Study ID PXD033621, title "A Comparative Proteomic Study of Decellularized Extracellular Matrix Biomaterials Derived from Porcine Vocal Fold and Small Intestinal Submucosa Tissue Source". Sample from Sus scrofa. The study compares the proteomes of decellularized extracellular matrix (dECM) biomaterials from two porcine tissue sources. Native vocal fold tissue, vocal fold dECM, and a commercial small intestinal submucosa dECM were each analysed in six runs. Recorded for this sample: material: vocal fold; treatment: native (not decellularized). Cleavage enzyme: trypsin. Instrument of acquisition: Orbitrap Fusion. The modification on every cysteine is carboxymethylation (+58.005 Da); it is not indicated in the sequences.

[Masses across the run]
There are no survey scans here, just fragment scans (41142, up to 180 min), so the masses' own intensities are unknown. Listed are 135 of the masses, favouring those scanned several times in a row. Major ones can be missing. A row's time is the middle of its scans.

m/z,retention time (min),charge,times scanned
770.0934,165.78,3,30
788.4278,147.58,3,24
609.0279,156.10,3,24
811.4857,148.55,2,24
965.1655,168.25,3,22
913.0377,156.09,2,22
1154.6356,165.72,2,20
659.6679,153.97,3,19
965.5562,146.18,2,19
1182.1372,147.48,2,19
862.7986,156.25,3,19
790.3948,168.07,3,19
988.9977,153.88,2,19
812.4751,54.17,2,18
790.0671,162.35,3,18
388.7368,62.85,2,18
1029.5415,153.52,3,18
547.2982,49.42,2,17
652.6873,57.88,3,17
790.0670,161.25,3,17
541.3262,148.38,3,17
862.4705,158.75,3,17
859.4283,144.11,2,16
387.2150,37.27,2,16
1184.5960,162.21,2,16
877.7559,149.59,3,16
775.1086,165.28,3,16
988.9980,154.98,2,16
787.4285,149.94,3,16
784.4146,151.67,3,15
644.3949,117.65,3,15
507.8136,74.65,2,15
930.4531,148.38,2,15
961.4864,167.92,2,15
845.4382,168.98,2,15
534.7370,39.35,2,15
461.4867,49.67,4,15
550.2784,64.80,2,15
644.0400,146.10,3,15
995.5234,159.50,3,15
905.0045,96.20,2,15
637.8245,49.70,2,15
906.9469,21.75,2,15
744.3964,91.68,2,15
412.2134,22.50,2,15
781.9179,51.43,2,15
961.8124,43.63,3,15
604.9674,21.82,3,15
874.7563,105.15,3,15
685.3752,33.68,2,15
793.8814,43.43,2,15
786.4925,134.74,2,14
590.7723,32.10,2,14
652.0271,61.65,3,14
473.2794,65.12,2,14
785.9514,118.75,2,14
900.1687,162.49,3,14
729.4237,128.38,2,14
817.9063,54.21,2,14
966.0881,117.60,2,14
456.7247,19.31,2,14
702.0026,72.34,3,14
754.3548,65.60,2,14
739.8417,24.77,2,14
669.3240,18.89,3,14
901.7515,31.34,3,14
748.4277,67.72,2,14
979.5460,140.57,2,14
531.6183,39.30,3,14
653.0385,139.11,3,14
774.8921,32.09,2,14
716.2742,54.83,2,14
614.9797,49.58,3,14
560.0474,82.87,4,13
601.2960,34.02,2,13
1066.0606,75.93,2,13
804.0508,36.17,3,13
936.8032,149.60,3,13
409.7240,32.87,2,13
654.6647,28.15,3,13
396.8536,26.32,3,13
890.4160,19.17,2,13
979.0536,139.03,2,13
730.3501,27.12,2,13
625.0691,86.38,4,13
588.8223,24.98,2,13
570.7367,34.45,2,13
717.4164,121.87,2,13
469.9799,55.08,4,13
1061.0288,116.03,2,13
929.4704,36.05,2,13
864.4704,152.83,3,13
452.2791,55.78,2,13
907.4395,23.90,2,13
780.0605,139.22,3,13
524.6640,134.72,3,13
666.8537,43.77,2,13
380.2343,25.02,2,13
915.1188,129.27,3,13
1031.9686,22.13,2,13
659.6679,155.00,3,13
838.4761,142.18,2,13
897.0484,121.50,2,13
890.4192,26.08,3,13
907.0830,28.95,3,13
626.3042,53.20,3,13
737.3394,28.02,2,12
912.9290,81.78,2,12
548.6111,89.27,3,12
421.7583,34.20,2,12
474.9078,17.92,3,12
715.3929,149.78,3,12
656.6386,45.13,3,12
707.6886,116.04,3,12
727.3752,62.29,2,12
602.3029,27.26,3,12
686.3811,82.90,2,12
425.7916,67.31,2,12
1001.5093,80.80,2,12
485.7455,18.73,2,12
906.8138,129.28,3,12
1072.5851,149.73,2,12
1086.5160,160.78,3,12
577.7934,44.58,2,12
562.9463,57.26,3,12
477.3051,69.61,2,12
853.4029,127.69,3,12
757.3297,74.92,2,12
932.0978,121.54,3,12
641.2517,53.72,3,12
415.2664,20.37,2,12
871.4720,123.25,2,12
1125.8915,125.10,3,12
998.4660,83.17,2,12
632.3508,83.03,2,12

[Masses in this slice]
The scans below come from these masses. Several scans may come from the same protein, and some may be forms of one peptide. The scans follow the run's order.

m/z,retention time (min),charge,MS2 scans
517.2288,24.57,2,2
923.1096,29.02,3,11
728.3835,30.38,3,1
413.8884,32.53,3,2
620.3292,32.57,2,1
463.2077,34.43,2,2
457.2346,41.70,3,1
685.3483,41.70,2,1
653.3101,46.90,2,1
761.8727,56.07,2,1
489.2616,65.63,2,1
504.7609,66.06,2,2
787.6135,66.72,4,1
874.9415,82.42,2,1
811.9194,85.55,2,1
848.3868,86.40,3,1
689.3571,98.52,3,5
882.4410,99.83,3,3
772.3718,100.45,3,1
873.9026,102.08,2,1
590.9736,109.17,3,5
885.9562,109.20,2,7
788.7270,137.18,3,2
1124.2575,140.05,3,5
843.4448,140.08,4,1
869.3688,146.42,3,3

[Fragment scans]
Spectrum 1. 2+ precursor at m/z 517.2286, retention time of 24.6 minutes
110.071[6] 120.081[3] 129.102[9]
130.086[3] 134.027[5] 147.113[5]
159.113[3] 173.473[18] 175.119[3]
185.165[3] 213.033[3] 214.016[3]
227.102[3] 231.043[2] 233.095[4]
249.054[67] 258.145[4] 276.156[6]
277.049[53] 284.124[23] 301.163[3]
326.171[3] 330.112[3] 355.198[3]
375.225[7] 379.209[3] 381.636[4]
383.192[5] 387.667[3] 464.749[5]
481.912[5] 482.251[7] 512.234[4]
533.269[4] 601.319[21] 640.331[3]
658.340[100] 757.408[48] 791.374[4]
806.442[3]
Candidate: DCVGPEVEK
Certainty: very strong, 99%
Peak assignments: y1-H2O (129.102) | y1-NH3 (130.086) | y1 (147.113) | int. PE (227.102) | a2 (249.054) | y2-H2O (258.145) | y2 (276.156) | b2 (277.049) | int. GPE (284.124) | y5^2 (301.163) | int. PEV (326.171) | y3 (375.225) | y7^2 (379.209) | int. VGPE (383.192) | y5 (601.319) | y6-H2O (640.331) | y6 (658.340) | y7 (757.408)

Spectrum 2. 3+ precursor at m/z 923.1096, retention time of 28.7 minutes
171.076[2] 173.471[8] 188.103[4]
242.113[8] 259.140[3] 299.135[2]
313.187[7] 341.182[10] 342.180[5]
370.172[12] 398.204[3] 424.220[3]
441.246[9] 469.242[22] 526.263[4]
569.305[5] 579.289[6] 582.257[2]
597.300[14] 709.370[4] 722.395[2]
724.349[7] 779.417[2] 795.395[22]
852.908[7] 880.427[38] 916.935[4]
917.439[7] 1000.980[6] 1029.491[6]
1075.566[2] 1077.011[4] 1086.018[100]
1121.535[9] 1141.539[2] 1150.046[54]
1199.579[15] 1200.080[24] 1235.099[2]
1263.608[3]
Candidate: unknown

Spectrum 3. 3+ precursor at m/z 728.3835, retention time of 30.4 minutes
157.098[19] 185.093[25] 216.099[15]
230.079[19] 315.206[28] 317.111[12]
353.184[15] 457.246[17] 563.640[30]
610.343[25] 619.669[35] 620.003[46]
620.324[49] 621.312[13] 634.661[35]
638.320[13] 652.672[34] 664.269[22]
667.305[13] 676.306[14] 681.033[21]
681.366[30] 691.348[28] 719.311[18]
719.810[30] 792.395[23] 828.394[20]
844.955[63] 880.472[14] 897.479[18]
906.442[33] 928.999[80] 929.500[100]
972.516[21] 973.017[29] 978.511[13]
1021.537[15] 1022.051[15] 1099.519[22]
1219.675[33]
Candidate: AAPSPAPAEATPPKPGEAEVPAK
Certainty: strong, 90%
Peak assignments: y3 (315.206) | int. APSP (353.184) | y12^2 (610.343) | y21^3 (681.033) | y21^3 iso1 (681.366) | b9 (792.395) | y17^2 (844.955) | y18^2 (880.472) | y9 (897.479) | y19^2 (928.999) | y19^2 iso1 (929.500) | y20^2 (972.516) | y20^2 iso1 (973.017) | y12 (1219.675)

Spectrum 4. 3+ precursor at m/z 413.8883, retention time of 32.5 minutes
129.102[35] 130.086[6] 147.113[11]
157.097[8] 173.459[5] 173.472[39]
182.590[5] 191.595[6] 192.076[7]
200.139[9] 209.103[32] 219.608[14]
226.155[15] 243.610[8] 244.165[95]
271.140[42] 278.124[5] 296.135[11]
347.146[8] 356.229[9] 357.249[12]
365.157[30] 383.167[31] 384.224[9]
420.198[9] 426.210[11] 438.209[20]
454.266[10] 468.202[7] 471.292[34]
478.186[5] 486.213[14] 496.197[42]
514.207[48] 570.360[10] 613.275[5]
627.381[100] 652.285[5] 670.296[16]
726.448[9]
Candidate: AHSSMVGVNLPK
Certainty: very strong, 99%
Peak assignments: y1-H2O (129.102) | y1-NH3 (130.086) | y1 (147.113) | int. VG (157.097) | b2 (209.103) | y2-H2O (226.155) | y2 (244.165) | int. GVN (271.140) | b3-H2O (278.124) | b3 (296.135) | y3 (357.249) | b4-H2O (365.157) | b4 (383.167) | int. GVNL (384.224) | y4-NH3 (454.266) | y4 (471.292) | a5 (486.213) | b5-H2O (496.197) | b5 (514.207) | y5 (570.360) | b6 (613.275) | y6 (627.381) | b7-H2O (652.285) | b7 (670.296) | y7 (726.448)

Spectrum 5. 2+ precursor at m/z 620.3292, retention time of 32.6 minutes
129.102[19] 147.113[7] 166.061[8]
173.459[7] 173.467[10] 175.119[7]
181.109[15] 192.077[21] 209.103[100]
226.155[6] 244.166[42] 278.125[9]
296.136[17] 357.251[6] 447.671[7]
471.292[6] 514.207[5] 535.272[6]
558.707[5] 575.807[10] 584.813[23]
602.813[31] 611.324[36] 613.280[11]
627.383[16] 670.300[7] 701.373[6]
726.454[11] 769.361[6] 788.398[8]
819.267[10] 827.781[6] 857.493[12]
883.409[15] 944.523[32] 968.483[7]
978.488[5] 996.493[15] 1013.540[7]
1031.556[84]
The same neutral mass as scan 4, in a different charge state and at about the same time. Shared peaks include scan 4's b6, b7, y1, y2, y3, y4, y6 and y7.
Candidate: AHSSMVGVNLPK
Certainty: very strong, 99%
Peak assignments: y1-H2O (129.102) | y1 (147.113) | a2 (181.109) | b2 (209.103) | y2-H2O (226.155) | y2 (244.166) | b3-H2O (278.125) | b3 (296.136) | y3 (357.251) | y4 (471.292) | b5 (514.207) | y11-H2O^2 (575.807) | y11^2 (584.813) | precursor-H2O^2 (611.324) | b6 (613.280) | y6 (627.383) | b7 (670.300) | y7 (726.454) | b8 (769.361) | y8 (857.493) | b9 (883.409) | y9 (944.523) | b10-H2O (978.488) | b10 (996.493) | y10-H2O (1013.540) | y10 (1031.556)

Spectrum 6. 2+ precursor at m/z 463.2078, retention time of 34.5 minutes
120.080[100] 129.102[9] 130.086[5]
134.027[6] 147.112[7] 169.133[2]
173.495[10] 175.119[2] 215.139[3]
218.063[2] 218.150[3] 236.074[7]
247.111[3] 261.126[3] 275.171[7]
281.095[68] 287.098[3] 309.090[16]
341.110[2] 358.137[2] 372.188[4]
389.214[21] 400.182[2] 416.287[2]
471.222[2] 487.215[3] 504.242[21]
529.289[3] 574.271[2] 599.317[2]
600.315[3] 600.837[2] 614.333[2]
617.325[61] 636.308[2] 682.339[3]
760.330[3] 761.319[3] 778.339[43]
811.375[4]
Candidate: FCLDNGAK
Certainty: very strong, 99%
Peak assignments: F immonium (120.080) | y1-H2O (129.102) | y1-NH3 (130.086) | y1 (147.112) | y2 (218.150) | y3 (275.171) | a2 (281.095) | int. DNG (287.098) | b2 (309.090) | int. DNGA (358.137) | y4-NH3 (372.188) | y4 (389.214) | int. LDNG (400.182) | y5-NH3 (487.215) | y5 (504.242) | y6-H2O (599.317) | y6 (617.325) | y7-H2O (760.330) | y7-NH3 (761.319) | y7 (778.339)

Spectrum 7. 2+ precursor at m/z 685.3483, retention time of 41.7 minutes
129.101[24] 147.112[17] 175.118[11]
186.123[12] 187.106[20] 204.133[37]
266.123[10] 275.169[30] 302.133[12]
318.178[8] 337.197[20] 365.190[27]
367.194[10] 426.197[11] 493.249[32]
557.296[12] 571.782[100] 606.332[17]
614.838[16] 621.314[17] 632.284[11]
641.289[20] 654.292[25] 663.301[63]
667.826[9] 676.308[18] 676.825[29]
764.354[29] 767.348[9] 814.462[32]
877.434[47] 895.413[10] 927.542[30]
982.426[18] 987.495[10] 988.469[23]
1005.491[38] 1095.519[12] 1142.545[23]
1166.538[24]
Candidate: GAVHQLCQSLAGK
Certainty: very strong, 99%
Peak assignments: y1-H2O (129.101) | y1 (147.112) | y2-H2O (186.123) | y2-NH3 (187.106) | y2 (204.133) | int. HQ (266.123) | y3 (275.169) | a4 (337.197) | b4 (365.190) | b5 (493.249) | y10^2 (571.782) | b6 (606.332) | y11^2 (621.314) | precursor-NH3^2 (676.825) | y7 (764.354) | b7 (767.348) | y8 (877.434) | b8 (895.413) | b9 (982.426) | y9-H2O (987.495) | y9-NH3 (988.469) | y9 (1005.491) | b10 (1095.519) | y10 (1142.545)

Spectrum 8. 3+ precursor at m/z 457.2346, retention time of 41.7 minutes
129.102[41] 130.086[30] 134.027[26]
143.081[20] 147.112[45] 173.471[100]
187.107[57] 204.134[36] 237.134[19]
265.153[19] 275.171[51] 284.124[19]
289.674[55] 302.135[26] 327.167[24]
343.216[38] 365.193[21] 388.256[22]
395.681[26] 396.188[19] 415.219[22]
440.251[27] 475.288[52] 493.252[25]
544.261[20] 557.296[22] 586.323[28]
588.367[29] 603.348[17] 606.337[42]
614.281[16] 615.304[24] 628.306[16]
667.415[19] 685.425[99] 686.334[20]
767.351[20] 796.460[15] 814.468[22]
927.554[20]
Same neutral mass as scan 7, in a different charge state and at about the same time. Shared peaks include that scan's b4, b5, b6, b7, y1, y2 and y3.
Candidate: GAVHQLCQSLAGK
Certainty: very strong, 99%
Peak assignments: y1-H2O (129.102) | y1-NH3 (130.086) | y1 (147.112) | y2-NH3 (187.107) | y2 (204.134) | y3 (275.171) | b4 (365.193) | y4 (388.256) | y5 (475.288) | b5 (493.252) | y6-NH3 (586.323) | y6 (603.348) | b6 (606.337) | b7 (767.351)

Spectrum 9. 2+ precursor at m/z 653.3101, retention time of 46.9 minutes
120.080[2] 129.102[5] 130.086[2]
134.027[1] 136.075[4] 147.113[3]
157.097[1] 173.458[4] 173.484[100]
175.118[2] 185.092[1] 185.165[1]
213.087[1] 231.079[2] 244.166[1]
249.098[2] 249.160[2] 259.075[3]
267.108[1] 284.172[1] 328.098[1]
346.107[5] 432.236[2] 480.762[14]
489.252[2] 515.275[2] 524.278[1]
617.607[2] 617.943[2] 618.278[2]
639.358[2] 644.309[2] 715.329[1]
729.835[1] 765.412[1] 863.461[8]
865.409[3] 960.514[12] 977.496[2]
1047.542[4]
Candidate: CPSPPQSAFSVK
Certainty: strong, 90%
Peak assignments: F immonium (120.080) | y1-H2O (129.102) | y1-NH3 (130.086) | a1 (134.027) | y1 (147.113) | a2 (231.079) | b2 (259.075) | b3-H2O (328.098) | b3 (346.107) | y8^2 (432.236) | y9^2 (480.762) | y10-H2O^2 (515.275) | y10^2 (524.278) | precursor-H2O^2 (644.309) | y8 (863.461) | y9 (960.514) | y10 (1047.542)

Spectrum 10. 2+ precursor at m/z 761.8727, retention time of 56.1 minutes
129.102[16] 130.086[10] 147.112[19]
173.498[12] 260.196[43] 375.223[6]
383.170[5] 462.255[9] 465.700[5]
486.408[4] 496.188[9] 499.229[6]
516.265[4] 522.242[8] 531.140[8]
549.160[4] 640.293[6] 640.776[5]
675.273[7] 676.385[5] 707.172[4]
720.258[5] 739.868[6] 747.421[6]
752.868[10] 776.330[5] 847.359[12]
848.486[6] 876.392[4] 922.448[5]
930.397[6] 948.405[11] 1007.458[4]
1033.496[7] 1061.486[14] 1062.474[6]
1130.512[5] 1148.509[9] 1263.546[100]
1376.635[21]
Candidate: (pyro)-QRDYETATLSDIK
Certainty: very strong, 99%
Peak assignments: y1-H2O (129.102) | y1-NH3 (130.086) | y1 (147.112) | y2 (260.196) | y3 (375.223) | b3 (383.170) | y4 (462.255) | b8-H2O^2 (465.700) | b9-H2O^2 (522.242) | b5 (675.273) | y6 (676.385) | y7 (747.421) | precursor-H2O^2 (752.868) | b6 (776.330) | b7 (847.359) | b8-H2O (930.397) | b8 (948.405) | a9 (1033.496) | b9 (1061.486) | b10-H2O (1130.512) | b10 (1148.509) | b11 (1263.546) | b12 (1376.635)

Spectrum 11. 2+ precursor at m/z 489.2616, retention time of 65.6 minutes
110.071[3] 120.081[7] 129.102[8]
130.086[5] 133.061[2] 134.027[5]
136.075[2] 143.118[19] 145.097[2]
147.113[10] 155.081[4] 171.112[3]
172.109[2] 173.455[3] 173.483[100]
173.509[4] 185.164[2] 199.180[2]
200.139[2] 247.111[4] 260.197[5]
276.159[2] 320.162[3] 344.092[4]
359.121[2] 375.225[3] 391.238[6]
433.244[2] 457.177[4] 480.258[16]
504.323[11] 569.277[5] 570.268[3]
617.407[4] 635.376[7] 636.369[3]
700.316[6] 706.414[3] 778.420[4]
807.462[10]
Candidate: QACILMIK
Certainty: very strong, 99%
Peak assignments: y1-H2O (129.102) | y1-NH3 (130.086) | y1 (147.113) | a2 (172.109) | y2 (260.197) | b3-NH3 (344.092) | y3 (391.238) | b4-NH3 (457.177) | precursor-H2O^2 (480.258) | y4 (504.323) | b5-H2O (569.277) | y5 (617.407) | b6-H2O (700.316) | y6 (778.420)

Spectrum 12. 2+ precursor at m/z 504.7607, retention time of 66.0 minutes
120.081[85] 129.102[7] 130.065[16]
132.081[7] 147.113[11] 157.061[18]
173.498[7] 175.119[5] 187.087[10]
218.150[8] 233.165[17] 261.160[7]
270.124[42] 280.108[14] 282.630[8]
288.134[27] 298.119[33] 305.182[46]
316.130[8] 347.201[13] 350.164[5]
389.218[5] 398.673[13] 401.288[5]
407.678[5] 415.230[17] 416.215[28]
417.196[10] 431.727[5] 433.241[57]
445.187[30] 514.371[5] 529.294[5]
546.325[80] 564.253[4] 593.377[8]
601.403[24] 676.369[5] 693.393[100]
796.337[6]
Candidate: EWFLQSAK
Certainty: very strong, 99%
Peak assignments: F immonium (120.081) | y1-H2O (129.102) | y1 (147.113) | y2 (218.150) | int. FL-CO (233.165) | int. FL (261.160) | a2 (288.134) | b2-H2O (298.119) | y3 (305.182) | b2 (316.130) | y6^2 (347.201) | int. FLQ (389.218) | y4-H2O (415.230) | y4-NH3 (416.215) | y7-NH3^2 (431.727) | y4 (433.241) | b3-H2O (445.187) | y5-NH3 (529.294) | y5 (546.325) | y6-NH3 (676.369) | y6 (693.393)

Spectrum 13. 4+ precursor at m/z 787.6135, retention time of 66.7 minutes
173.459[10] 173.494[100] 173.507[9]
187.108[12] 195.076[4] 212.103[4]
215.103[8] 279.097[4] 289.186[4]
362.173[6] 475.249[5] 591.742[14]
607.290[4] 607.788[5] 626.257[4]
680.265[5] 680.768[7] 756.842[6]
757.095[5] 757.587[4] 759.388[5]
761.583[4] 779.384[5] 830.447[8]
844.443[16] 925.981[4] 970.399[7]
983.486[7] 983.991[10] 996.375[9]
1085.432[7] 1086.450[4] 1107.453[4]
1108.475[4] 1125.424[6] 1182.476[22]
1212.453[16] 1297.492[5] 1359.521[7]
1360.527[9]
Candidate: ALVRPSEHALVDNDGLYDPDCDQQGSFK
Certainty: weak, 60%
Peak assignments: y10^2 (591.742) | b14^2 (759.388) | b15-NH3^2 (779.384) | b16^2 (844.443) | b17^2 (925.981) | y8 (970.399) | b18^2 (983.486) | b18^2 iso1 (983.991) | y9 (1085.432) | y10 (1182.476) | y11 (1297.492)

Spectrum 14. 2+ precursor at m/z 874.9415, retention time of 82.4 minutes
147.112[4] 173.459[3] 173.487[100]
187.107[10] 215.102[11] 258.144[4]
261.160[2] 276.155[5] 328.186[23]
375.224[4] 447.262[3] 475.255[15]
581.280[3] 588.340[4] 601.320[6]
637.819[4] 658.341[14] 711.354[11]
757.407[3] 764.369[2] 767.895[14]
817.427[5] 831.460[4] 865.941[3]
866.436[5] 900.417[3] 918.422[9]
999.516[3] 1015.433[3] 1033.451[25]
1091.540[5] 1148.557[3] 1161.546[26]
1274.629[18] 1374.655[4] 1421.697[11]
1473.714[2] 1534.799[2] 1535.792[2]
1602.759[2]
Against scan 1, the neutral mass is about 715.43 Da heavier. Recurring here: that scan's y1, y2, y3, y5, y6 and y7.
Candidate: DVLFLKDCVGPEVEK
Certainty: very strong, 99%
Peak assignments: y1 (147.112) | a2 (187.107) | b2 (215.102) | y2-H2O (258.144) | int. LF (261.160) | y2 (276.155) | b3 (328.186) | y3 (375.224) | a4 (447.262) | b4 (475.255) | y10^2 (581.280) | b5 (588.340) | y5 (601.320) | y11^2 (637.819) | y6 (658.341) | y12^2 (711.354) | y7 (757.407) | y13^2 (767.895) | y14^2 (817.427) | b7 (831.460) | precursor-H2O^2 (865.941) | precursor-NH3^2 (866.436) | y8-H2O (900.417) | y8 (918.422) | y9-H2O (1015.433) | y9 (1033.451) | b9 (1091.540) | b10 (1148.557) | y10 (1161.546) | y11 (1274.629) | b12 (1374.655) | y12 (1421.697) | b14 (1602.759)

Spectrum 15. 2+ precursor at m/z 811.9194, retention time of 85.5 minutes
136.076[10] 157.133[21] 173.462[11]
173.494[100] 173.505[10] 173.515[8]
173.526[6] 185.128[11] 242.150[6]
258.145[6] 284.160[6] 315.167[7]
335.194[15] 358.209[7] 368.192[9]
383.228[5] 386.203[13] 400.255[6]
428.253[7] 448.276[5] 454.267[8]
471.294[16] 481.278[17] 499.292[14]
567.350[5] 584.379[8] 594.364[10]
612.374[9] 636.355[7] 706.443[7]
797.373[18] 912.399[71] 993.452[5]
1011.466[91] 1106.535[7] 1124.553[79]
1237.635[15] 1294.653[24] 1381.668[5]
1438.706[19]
Candidate: ALGSGLLVDCSTLTSK
Certainty: very strong, 99%
Peak assignments: a2 (157.133) | b2 (185.128) | b3 (242.150) | int. LGS (258.145) | int. LGSG (315.167) | y3 (335.194) | a5 (358.209) | b5-H2O (368.192) | b5 (386.203) | y4 (448.276) | a6 (471.294) | b6-H2O (481.278) | b6 (499.292) | a7 (584.379) | b7-H2O (594.364) | b7 (612.374) | y6 (636.355) | y7 (797.373) | y8 (912.399) | y9-H2O (993.452) | y9 (1011.466) | y10-H2O (1106.535) | y10 (1124.553) | y11 (1237.635) | y12 (1294.653) | y14 (1438.706)

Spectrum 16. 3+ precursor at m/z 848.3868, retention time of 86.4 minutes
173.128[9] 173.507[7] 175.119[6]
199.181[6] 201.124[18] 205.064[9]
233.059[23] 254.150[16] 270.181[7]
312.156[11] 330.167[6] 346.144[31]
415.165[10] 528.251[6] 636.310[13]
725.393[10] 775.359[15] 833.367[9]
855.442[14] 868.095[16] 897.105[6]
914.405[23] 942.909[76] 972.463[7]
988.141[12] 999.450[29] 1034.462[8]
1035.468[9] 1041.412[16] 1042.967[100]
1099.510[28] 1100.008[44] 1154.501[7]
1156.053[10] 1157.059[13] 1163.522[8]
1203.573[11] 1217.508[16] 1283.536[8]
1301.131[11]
Candidate: ACLISLGYDVENDRQGDAEFNR
Certainty: strong, 90%
Peak assignments: int. IS-CO (173.128) | y1 (175.119) | int. IS (201.124) | a2 (205.064) | b2 (233.059) | b3 (346.144) | b5-H2O (528.251) | y5 (636.310) | y13^2 (775.359) | y15^2 (914.405) | y16^2 (942.909) | y17^2 (999.450) | y18-NH3^2 (1034.462) | y18^2 (1042.967) | y19^2 (1099.510) | y19^2 iso1 (1100.008) | y20^2 (1156.053)

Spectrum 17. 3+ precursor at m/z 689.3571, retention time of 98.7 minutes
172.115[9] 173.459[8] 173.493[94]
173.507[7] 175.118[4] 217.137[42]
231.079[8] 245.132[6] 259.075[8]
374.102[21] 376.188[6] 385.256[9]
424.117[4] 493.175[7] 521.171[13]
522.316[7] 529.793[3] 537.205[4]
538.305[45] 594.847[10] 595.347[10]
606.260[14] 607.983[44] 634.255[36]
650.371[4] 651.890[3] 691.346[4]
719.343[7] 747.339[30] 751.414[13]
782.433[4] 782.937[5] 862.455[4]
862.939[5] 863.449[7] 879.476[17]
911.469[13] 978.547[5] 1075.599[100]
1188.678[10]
Candidate: MIPCDFLIPVQTQHPIR
Certainty: very strong, 99%
Peak assignments: y1 (175.118) | a2 (217.137) | int. PC-CO (231.079) | b2 (245.132) | int. PC (259.075) | int. PCD (374.102) | int. DFL (376.188) | y3 (385.256) | int. CDF (424.117) | int. PCDF (521.171) | y4 (522.316) | y9-NH3^2 (529.793) | y9^2 (538.305) | y10^2 (594.847) | y10^2 iso1 (595.347) | y15^3 (607.983) | int. PCDFL (634.255) | y5 (650.371) | int. PCDFLI (747.339) | y6 (751.414) | y13^2 (782.433) | y13^2 iso1 (782.937) | y7-NH3 (862.455) | y14^2 (862.939) | y7 (879.476) | y15^2 (911.469) | y8 (978.547) | y9 (1075.599) | y10 (1188.678)

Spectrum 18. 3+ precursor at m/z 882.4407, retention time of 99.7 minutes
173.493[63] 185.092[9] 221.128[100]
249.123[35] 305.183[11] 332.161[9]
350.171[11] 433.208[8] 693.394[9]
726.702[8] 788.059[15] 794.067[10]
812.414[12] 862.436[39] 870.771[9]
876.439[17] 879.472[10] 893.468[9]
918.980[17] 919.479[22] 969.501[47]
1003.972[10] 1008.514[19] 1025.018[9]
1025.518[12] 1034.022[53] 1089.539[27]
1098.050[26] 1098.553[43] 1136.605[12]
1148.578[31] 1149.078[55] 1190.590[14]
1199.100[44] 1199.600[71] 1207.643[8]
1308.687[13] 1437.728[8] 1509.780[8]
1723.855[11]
Candidate: TFTTQETITNAETAKEWFLQSAK
Certainty: very strong, 99%
Peak assignments: a2 (221.128) | b2 (249.123) | y3 (305.183) | b3-H2O (332.161) | b3 (350.171) | b4-H2O (433.208) | y6 (693.394) | y15^2 (862.436) | precursor-H2O^3 (876.439) | y7 (879.472) | y16^2 (918.980) | y16^2 iso1 (919.479) | y17^2 (969.501) | y8 (1008.514) | y18-H2O^2 (1025.018) | y18-NH3^2 (1025.518) | y18^2 (1034.022) | y19-NH3^2 (1089.539) | y19^2 (1098.050) | y19^2 iso1 (1098.553) | y9 (1136.605) | y20^2 (1148.578) | y20^2 iso1 (1149.078) | y21^2 (1199.100) | y21^2 iso1 (1199.600) | y10 (1207.643) | y11 (1308.687) | y12 (1437.728) | y15 (1723.855)

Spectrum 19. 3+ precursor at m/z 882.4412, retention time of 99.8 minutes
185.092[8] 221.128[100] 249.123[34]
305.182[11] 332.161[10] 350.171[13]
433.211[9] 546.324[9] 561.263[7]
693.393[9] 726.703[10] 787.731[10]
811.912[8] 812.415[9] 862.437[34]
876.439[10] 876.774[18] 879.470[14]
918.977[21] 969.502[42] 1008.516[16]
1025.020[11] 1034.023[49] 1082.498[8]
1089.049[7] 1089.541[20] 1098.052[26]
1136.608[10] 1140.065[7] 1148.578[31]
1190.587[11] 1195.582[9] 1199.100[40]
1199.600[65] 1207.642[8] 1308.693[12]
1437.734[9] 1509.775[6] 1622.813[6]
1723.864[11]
Same precursor as scan 18 and at about the same time. Shared peaks include scan 18's y15, y15^2, y16^2, y17^2, y18^2, y19^2, y20^2 and y21^2.
Candidate: TFTTQETITNAETAKEWFLQSAK
Certainty: very strong, 99%
Peak assignments: a2 (221.128) | b2 (249.123) | y3 (305.182) | b3-H2O (332.161) | b3 (350.171) | b4-H2O (433.211) | y5 (546.324) | b5-H2O (561.263) | y6 (693.393) | y14^2 (811.912) | y14^2 iso1 (812.415) | y15^2 (862.437) | precursor-H2O^3 (876.439) | precursor-H2O^3 iso1 (876.774) | y7 (879.470) | y16^2 (918.977) | y17^2 (969.502) | y8 (1008.516) | y18-H2O^2 (1025.020) | y18^2 (1034.023) | y19-H2O^2 (1089.049) | y19-NH3^2 (1089.541) | y19^2 (1098.052) | y9 (1136.608) | y20-NH3^2 (1140.065) | y20^2 (1148.578) | y21^2 (1199.100) | y21^2 iso1 (1199.600) | y10 (1207.642) | y11 (1308.693) | y12 (1437.734) | y14 (1622.813) | y15 (1723.864)

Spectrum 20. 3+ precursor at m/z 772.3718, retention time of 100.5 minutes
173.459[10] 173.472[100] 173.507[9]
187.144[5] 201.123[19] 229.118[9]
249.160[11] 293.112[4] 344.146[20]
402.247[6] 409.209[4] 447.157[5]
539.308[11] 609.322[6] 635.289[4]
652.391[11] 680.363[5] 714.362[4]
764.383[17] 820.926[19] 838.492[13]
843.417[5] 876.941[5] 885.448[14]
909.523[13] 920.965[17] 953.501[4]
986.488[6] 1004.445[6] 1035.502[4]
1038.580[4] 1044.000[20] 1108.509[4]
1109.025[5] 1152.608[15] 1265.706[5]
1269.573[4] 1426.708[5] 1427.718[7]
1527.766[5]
Candidate: VEDMAELTCLNEASVLHNLR
Certainty: very strong, 99%
Peak assignments: a2 (201.123) | b2 (229.118) | b3 (344.146) | y3 (402.247) | int. EDMA (447.157) | y4 (539.308) | y5 (652.391) | y13^2 (764.383) | y14^2 (820.926) | y7 (838.492) | y15-NH3^2 (876.941) | y15^2 (885.448) | y8 (909.523) | y16^2 (920.965) | y17^2 (986.488) | y9 (1038.580) | y18^2 (1044.000) | y19^2 (1108.509) | y10 (1152.608) | y11 (1265.706) | y12 (1426.708) | y12 iso1 (1427.718) | y13 (1527.766)

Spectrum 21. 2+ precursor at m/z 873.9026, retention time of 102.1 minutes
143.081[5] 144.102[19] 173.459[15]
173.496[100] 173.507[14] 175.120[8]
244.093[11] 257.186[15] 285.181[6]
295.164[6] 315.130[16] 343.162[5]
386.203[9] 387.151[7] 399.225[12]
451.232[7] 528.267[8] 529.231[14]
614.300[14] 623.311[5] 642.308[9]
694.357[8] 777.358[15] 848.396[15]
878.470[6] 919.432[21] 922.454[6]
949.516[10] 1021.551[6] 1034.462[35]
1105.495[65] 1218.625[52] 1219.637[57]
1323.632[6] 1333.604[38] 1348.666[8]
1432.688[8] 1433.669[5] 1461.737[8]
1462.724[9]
Candidate: AAGDVDIADAAYYFER
Certainty: very strong, 99%
Peak assignments: b2 (143.081) | y1 (175.120) | int. AGD (244.093) | b4 (315.130) | int. AGDV (343.162) | int. GDVD (387.151) | int. VDIA (399.225) | y3 (451.232) | b6 (529.231) | y4 (614.300) | b7 (642.308) | y5 (777.358) | y6 (848.396) | y7 (919.432) | y8 (1034.462) | y9 (1105.495) | y11 (1333.604) | y12 (1432.688)

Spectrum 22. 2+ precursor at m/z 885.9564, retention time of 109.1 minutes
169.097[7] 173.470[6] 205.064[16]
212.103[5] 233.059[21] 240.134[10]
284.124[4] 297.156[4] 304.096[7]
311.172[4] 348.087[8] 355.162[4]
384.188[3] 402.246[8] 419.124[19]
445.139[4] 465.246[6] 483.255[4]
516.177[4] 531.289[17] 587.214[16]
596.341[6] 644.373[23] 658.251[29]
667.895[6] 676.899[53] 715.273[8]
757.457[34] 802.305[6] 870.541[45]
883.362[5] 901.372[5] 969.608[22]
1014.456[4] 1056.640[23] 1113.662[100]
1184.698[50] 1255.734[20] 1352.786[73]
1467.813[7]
Candidate: ACADPAAGSVILLENLR
Certainty: very strong, 99%
Peak assignments: int. PA (169.097) | a2 (205.064) | b2 (233.059) | int. PAA (240.134) | int. ADP (284.124) | int. PAAG (297.156) | b3 (304.096) | int. CAD (348.087) | int. ADPA (355.162) | int. PAAGS (384.188) | y3 (402.246) | b4 (419.124) | int. CADP (445.139) | int. PAAGSV (483.255) | b5 (516.177) | y4 (531.289) | b6 (587.214) | y5 (644.373) | b7 (658.251) | y13-H2O^2 (667.895) | y13^2 (676.899) | b8 (715.273) | y6 (757.457) | b9 (802.305) | y7 (870.541) | b10-H2O (883.362) | b10 (901.372) | y8 (969.608) | b11 (1014.456) | y9 (1056.640) | y10 (1113.662) | y11 (1184.698) | y12 (1255.734) | y13 (1352.786) | y14 (1467.813)

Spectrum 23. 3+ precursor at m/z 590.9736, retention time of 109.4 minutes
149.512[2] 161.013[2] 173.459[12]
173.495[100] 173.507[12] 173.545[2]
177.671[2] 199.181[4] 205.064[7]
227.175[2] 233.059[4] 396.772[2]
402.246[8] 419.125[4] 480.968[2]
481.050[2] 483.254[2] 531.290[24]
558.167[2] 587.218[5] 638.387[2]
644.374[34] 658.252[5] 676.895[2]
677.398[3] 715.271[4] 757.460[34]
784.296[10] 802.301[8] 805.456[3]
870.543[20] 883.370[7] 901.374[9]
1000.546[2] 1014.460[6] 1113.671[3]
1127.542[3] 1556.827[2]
Same neutral mass as scan 22, at another charge and at about the same time. The peaks in common include that scan's b11, y3, y4, y5, y6, y7, y10 and y13^2.
Candidate: ACADPAAGSVILLENLR
Certainty: very strong, 99%
Peak assignments: int. IL-CO (199.181) | a2 (205.064) | int. IL (227.175) | b2 (233.059) | y3 (402.246) | b4 (419.125) | int. PAAGSV (483.254) | y4 (531.290) | b6 (587.218) | y5 (644.374) | b7 (658.252) | y13^2 (676.895) | y13^2 iso1 (677.398) | b8 (715.271) | y6 (757.460) | b9-H2O (784.296) | b9 (802.301) | y7 (870.543) | b10-H2O (883.370) | b10 (901.374) | b11 (1014.460) | y10 (1113.671) | b12 (1127.542)

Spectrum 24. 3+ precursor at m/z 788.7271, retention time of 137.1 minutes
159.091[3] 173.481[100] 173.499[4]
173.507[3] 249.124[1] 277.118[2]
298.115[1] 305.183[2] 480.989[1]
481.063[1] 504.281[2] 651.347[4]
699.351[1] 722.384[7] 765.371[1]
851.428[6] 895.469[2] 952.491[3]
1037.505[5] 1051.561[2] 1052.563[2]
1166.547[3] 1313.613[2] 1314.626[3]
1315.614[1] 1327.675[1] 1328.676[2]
Candidate: QIVWN(deam)GPVGVFEWEAFAQGTK
Certainty: strong, 90%
Peak assignments: W immonium (159.091) | y3 (305.183) | y5 (504.281) | y6 (651.347) | b6 (699.351) | y7 (722.384) | y8 (851.428) | b8 (895.469) | b9 (952.491) | y9 (1037.505) | b10 (1051.561) | b10 iso1 (1052.563) | y10 (1166.547) | y11 (1313.613) | y11 iso1 (1314.626) | b12 (1327.675) | b12 iso1 (1328.676)

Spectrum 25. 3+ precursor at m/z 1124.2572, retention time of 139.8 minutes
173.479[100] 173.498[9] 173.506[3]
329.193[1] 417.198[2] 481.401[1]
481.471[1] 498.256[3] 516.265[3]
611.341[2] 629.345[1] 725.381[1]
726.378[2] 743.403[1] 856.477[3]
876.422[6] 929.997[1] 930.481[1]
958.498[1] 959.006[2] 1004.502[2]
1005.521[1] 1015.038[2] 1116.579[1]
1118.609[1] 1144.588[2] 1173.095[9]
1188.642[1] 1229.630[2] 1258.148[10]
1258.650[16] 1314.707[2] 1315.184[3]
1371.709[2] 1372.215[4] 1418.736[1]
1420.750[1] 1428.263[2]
Candidate: SITDVINIGIGGSDLGPLMVTEALKPYSAEGPR
Certainty: very strong, 99%
Peak assignments: y3 (329.193) | b4 (417.198) | b5-H2O (498.256) | b5 (516.265) | b6-H2O (611.341) | b6 (629.345) | b7-H2O (725.381) | b7-NH3 (726.378) | b7 (743.403) | b8 (856.477) | y8 (876.422) | y17^2 (929.997) | y18^2 (958.498) | y18^2 iso1 (959.006) | y9 (1004.502) | y19^2 (1015.038) | y22^2 (1144.588) | y23^2 (1173.095) | y11 (1188.642) | y24^2 (1229.630) | y25^2 (1258.148) | y25^2 iso1 (1258.650) | y26^2 (1314.707) | y27^2 (1371.709) | y27^2 iso1 (1372.215) | y13 (1418.736) | y28^2 (1428.263)

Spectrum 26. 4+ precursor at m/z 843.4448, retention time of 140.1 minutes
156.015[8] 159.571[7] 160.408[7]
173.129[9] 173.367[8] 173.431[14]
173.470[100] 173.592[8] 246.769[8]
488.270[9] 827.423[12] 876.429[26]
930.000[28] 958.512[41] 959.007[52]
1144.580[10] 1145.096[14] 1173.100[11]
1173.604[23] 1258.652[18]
Same neutral mass as scan 25, at another charge and at about the same time. Recurring here: that scan's y8, y17^2, y18^2, y22^2 and y23^2.
Candidate: SITDVINIGIGGSDLGPLMVTEALKPYSAEGPR
Certainty: weak, 60%
Peak assignments: a2 (173.129) | y8 (876.429) | y17^2 (930.000) | y18^2 (958.512) | y18^2 iso1 (959.007) | y22^2 (1144.580) | y23^2 (1173.100) | y23^2 iso1 (1173.604)

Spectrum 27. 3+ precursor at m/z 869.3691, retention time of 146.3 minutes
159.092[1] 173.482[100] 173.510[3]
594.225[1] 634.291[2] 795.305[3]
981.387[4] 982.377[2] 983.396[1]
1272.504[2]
Candidate: GDCFILDLGNDIYQWCGSNSNR
Certainty: weak, 60%
Peak assignments: W immonium (159.092) | b5 (594.225) | y6 (634.291) | y7 (795.305) | y8 (981.387) | y10 (1272.504)

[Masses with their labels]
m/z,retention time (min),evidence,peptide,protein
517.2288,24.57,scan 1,DCVGPEVEK,PGK1
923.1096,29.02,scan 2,unknown,-
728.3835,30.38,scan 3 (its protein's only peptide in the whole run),AAPSPAPAEATPPKPGEAEVPAK,BAG domain-containing protein (A0A4X1SUH4) (rests on one peptide)
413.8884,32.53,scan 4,AHSSMVGVNLPK,PGK1
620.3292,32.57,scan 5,AHSSMVGVNLPK,PGK1
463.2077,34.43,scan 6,FCLDNGAK,PGK1
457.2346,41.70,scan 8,GAVHQLCQSLAGK,QDPR
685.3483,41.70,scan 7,GAVHQLCQSLAGK,QDPR
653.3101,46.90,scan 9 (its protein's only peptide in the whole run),CPSPPQSAFSVK,Complement C1q and tumor necrosis factor-related protein 9A (A0A287AFE3) (rests on one peptide)
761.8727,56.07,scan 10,(pyro)-QRDYETATLSDIK,ACTN4
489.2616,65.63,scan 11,QACILMIK,Myosin-11 (A0A480PTG0)
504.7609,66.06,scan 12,EWFLQSAK,GPI
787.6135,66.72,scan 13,ALVRPSEHALVDNDGLYDPDCDQQGSFK (uncertain),"TACSTD2, if the peptide is right"
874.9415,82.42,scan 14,DVLFLKDCVGPEVEK,PGK1
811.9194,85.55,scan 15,ALGSGLLVDCSTLTSK,TACSTD2
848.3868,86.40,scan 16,ACLISLGYDVENDRQGDAEFNR,ACTN4
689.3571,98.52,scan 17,MIPCDFLIPVQTQHPIR,GPI
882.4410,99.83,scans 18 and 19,TFTTQETITNAETAKEWFLQSAK,GPI
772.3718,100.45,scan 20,VEDMAELTCLNEASVLHNLR,Myosin-11 (A0A480PTG0)
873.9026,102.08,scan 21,AAGDVDIADAAYYFER,TACSTD2
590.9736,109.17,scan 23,ACADPAAGSVILLENLR,PGK1
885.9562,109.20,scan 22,ACADPAAGSVILLENLR,PGK1
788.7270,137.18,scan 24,QIVWN(deam)GPVGVFEWEAFAQGTK,PGK1
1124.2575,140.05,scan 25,SITDVINIGIGGSDLGPLMVTEALKPYSAEGPR,GPI
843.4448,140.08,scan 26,SITDVINIGIGGSDLGPLMVTEALKPYSAEGPR (uncertain),"GPI, if the peptide is right"
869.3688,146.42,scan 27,GDCFILDLGNDIYQWCGSNSNR (uncertain),"GSN, if the peptide is right"

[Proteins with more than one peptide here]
- Scans 1, 4, 5, 6, 14, 22, 23 and 24: 6 peptides of Phosphoglycerate kinase 1 (PGK1, Q7SIB7). These scans cover residues 49-56, 92-123, 172-183 and 333-353 of its 417 residues.
- Scans 10 and 16: 2 peptides of Actinin alpha 4 (ACTN4, A0A8D1XY74). These scans cover residues 438-450 and 792-813 of its 1042 residues.
- Scans 11 and 20: 2 peptides of Myosin-11 (A0A480PTG0). These scans cover residues 87-106 and 752-759 of its 1979 residues.
- Scans 12, 17, 18, 19 and 25: 4 peptides of Glucose-6-phosphate isomerase (GPI, P08059). These scans cover residues 148-180, 212-234 and 401-417 of its 558 residues. Scan 26 may belong here too.
- Scans 15 and 21: 2 peptides of Tumor-associated calcium signal transducer 2 (TACSTD2, F1S7A4). These scans cover residues 57-72 and 213-228 of its 323 residues. Scan 13 may belong here too.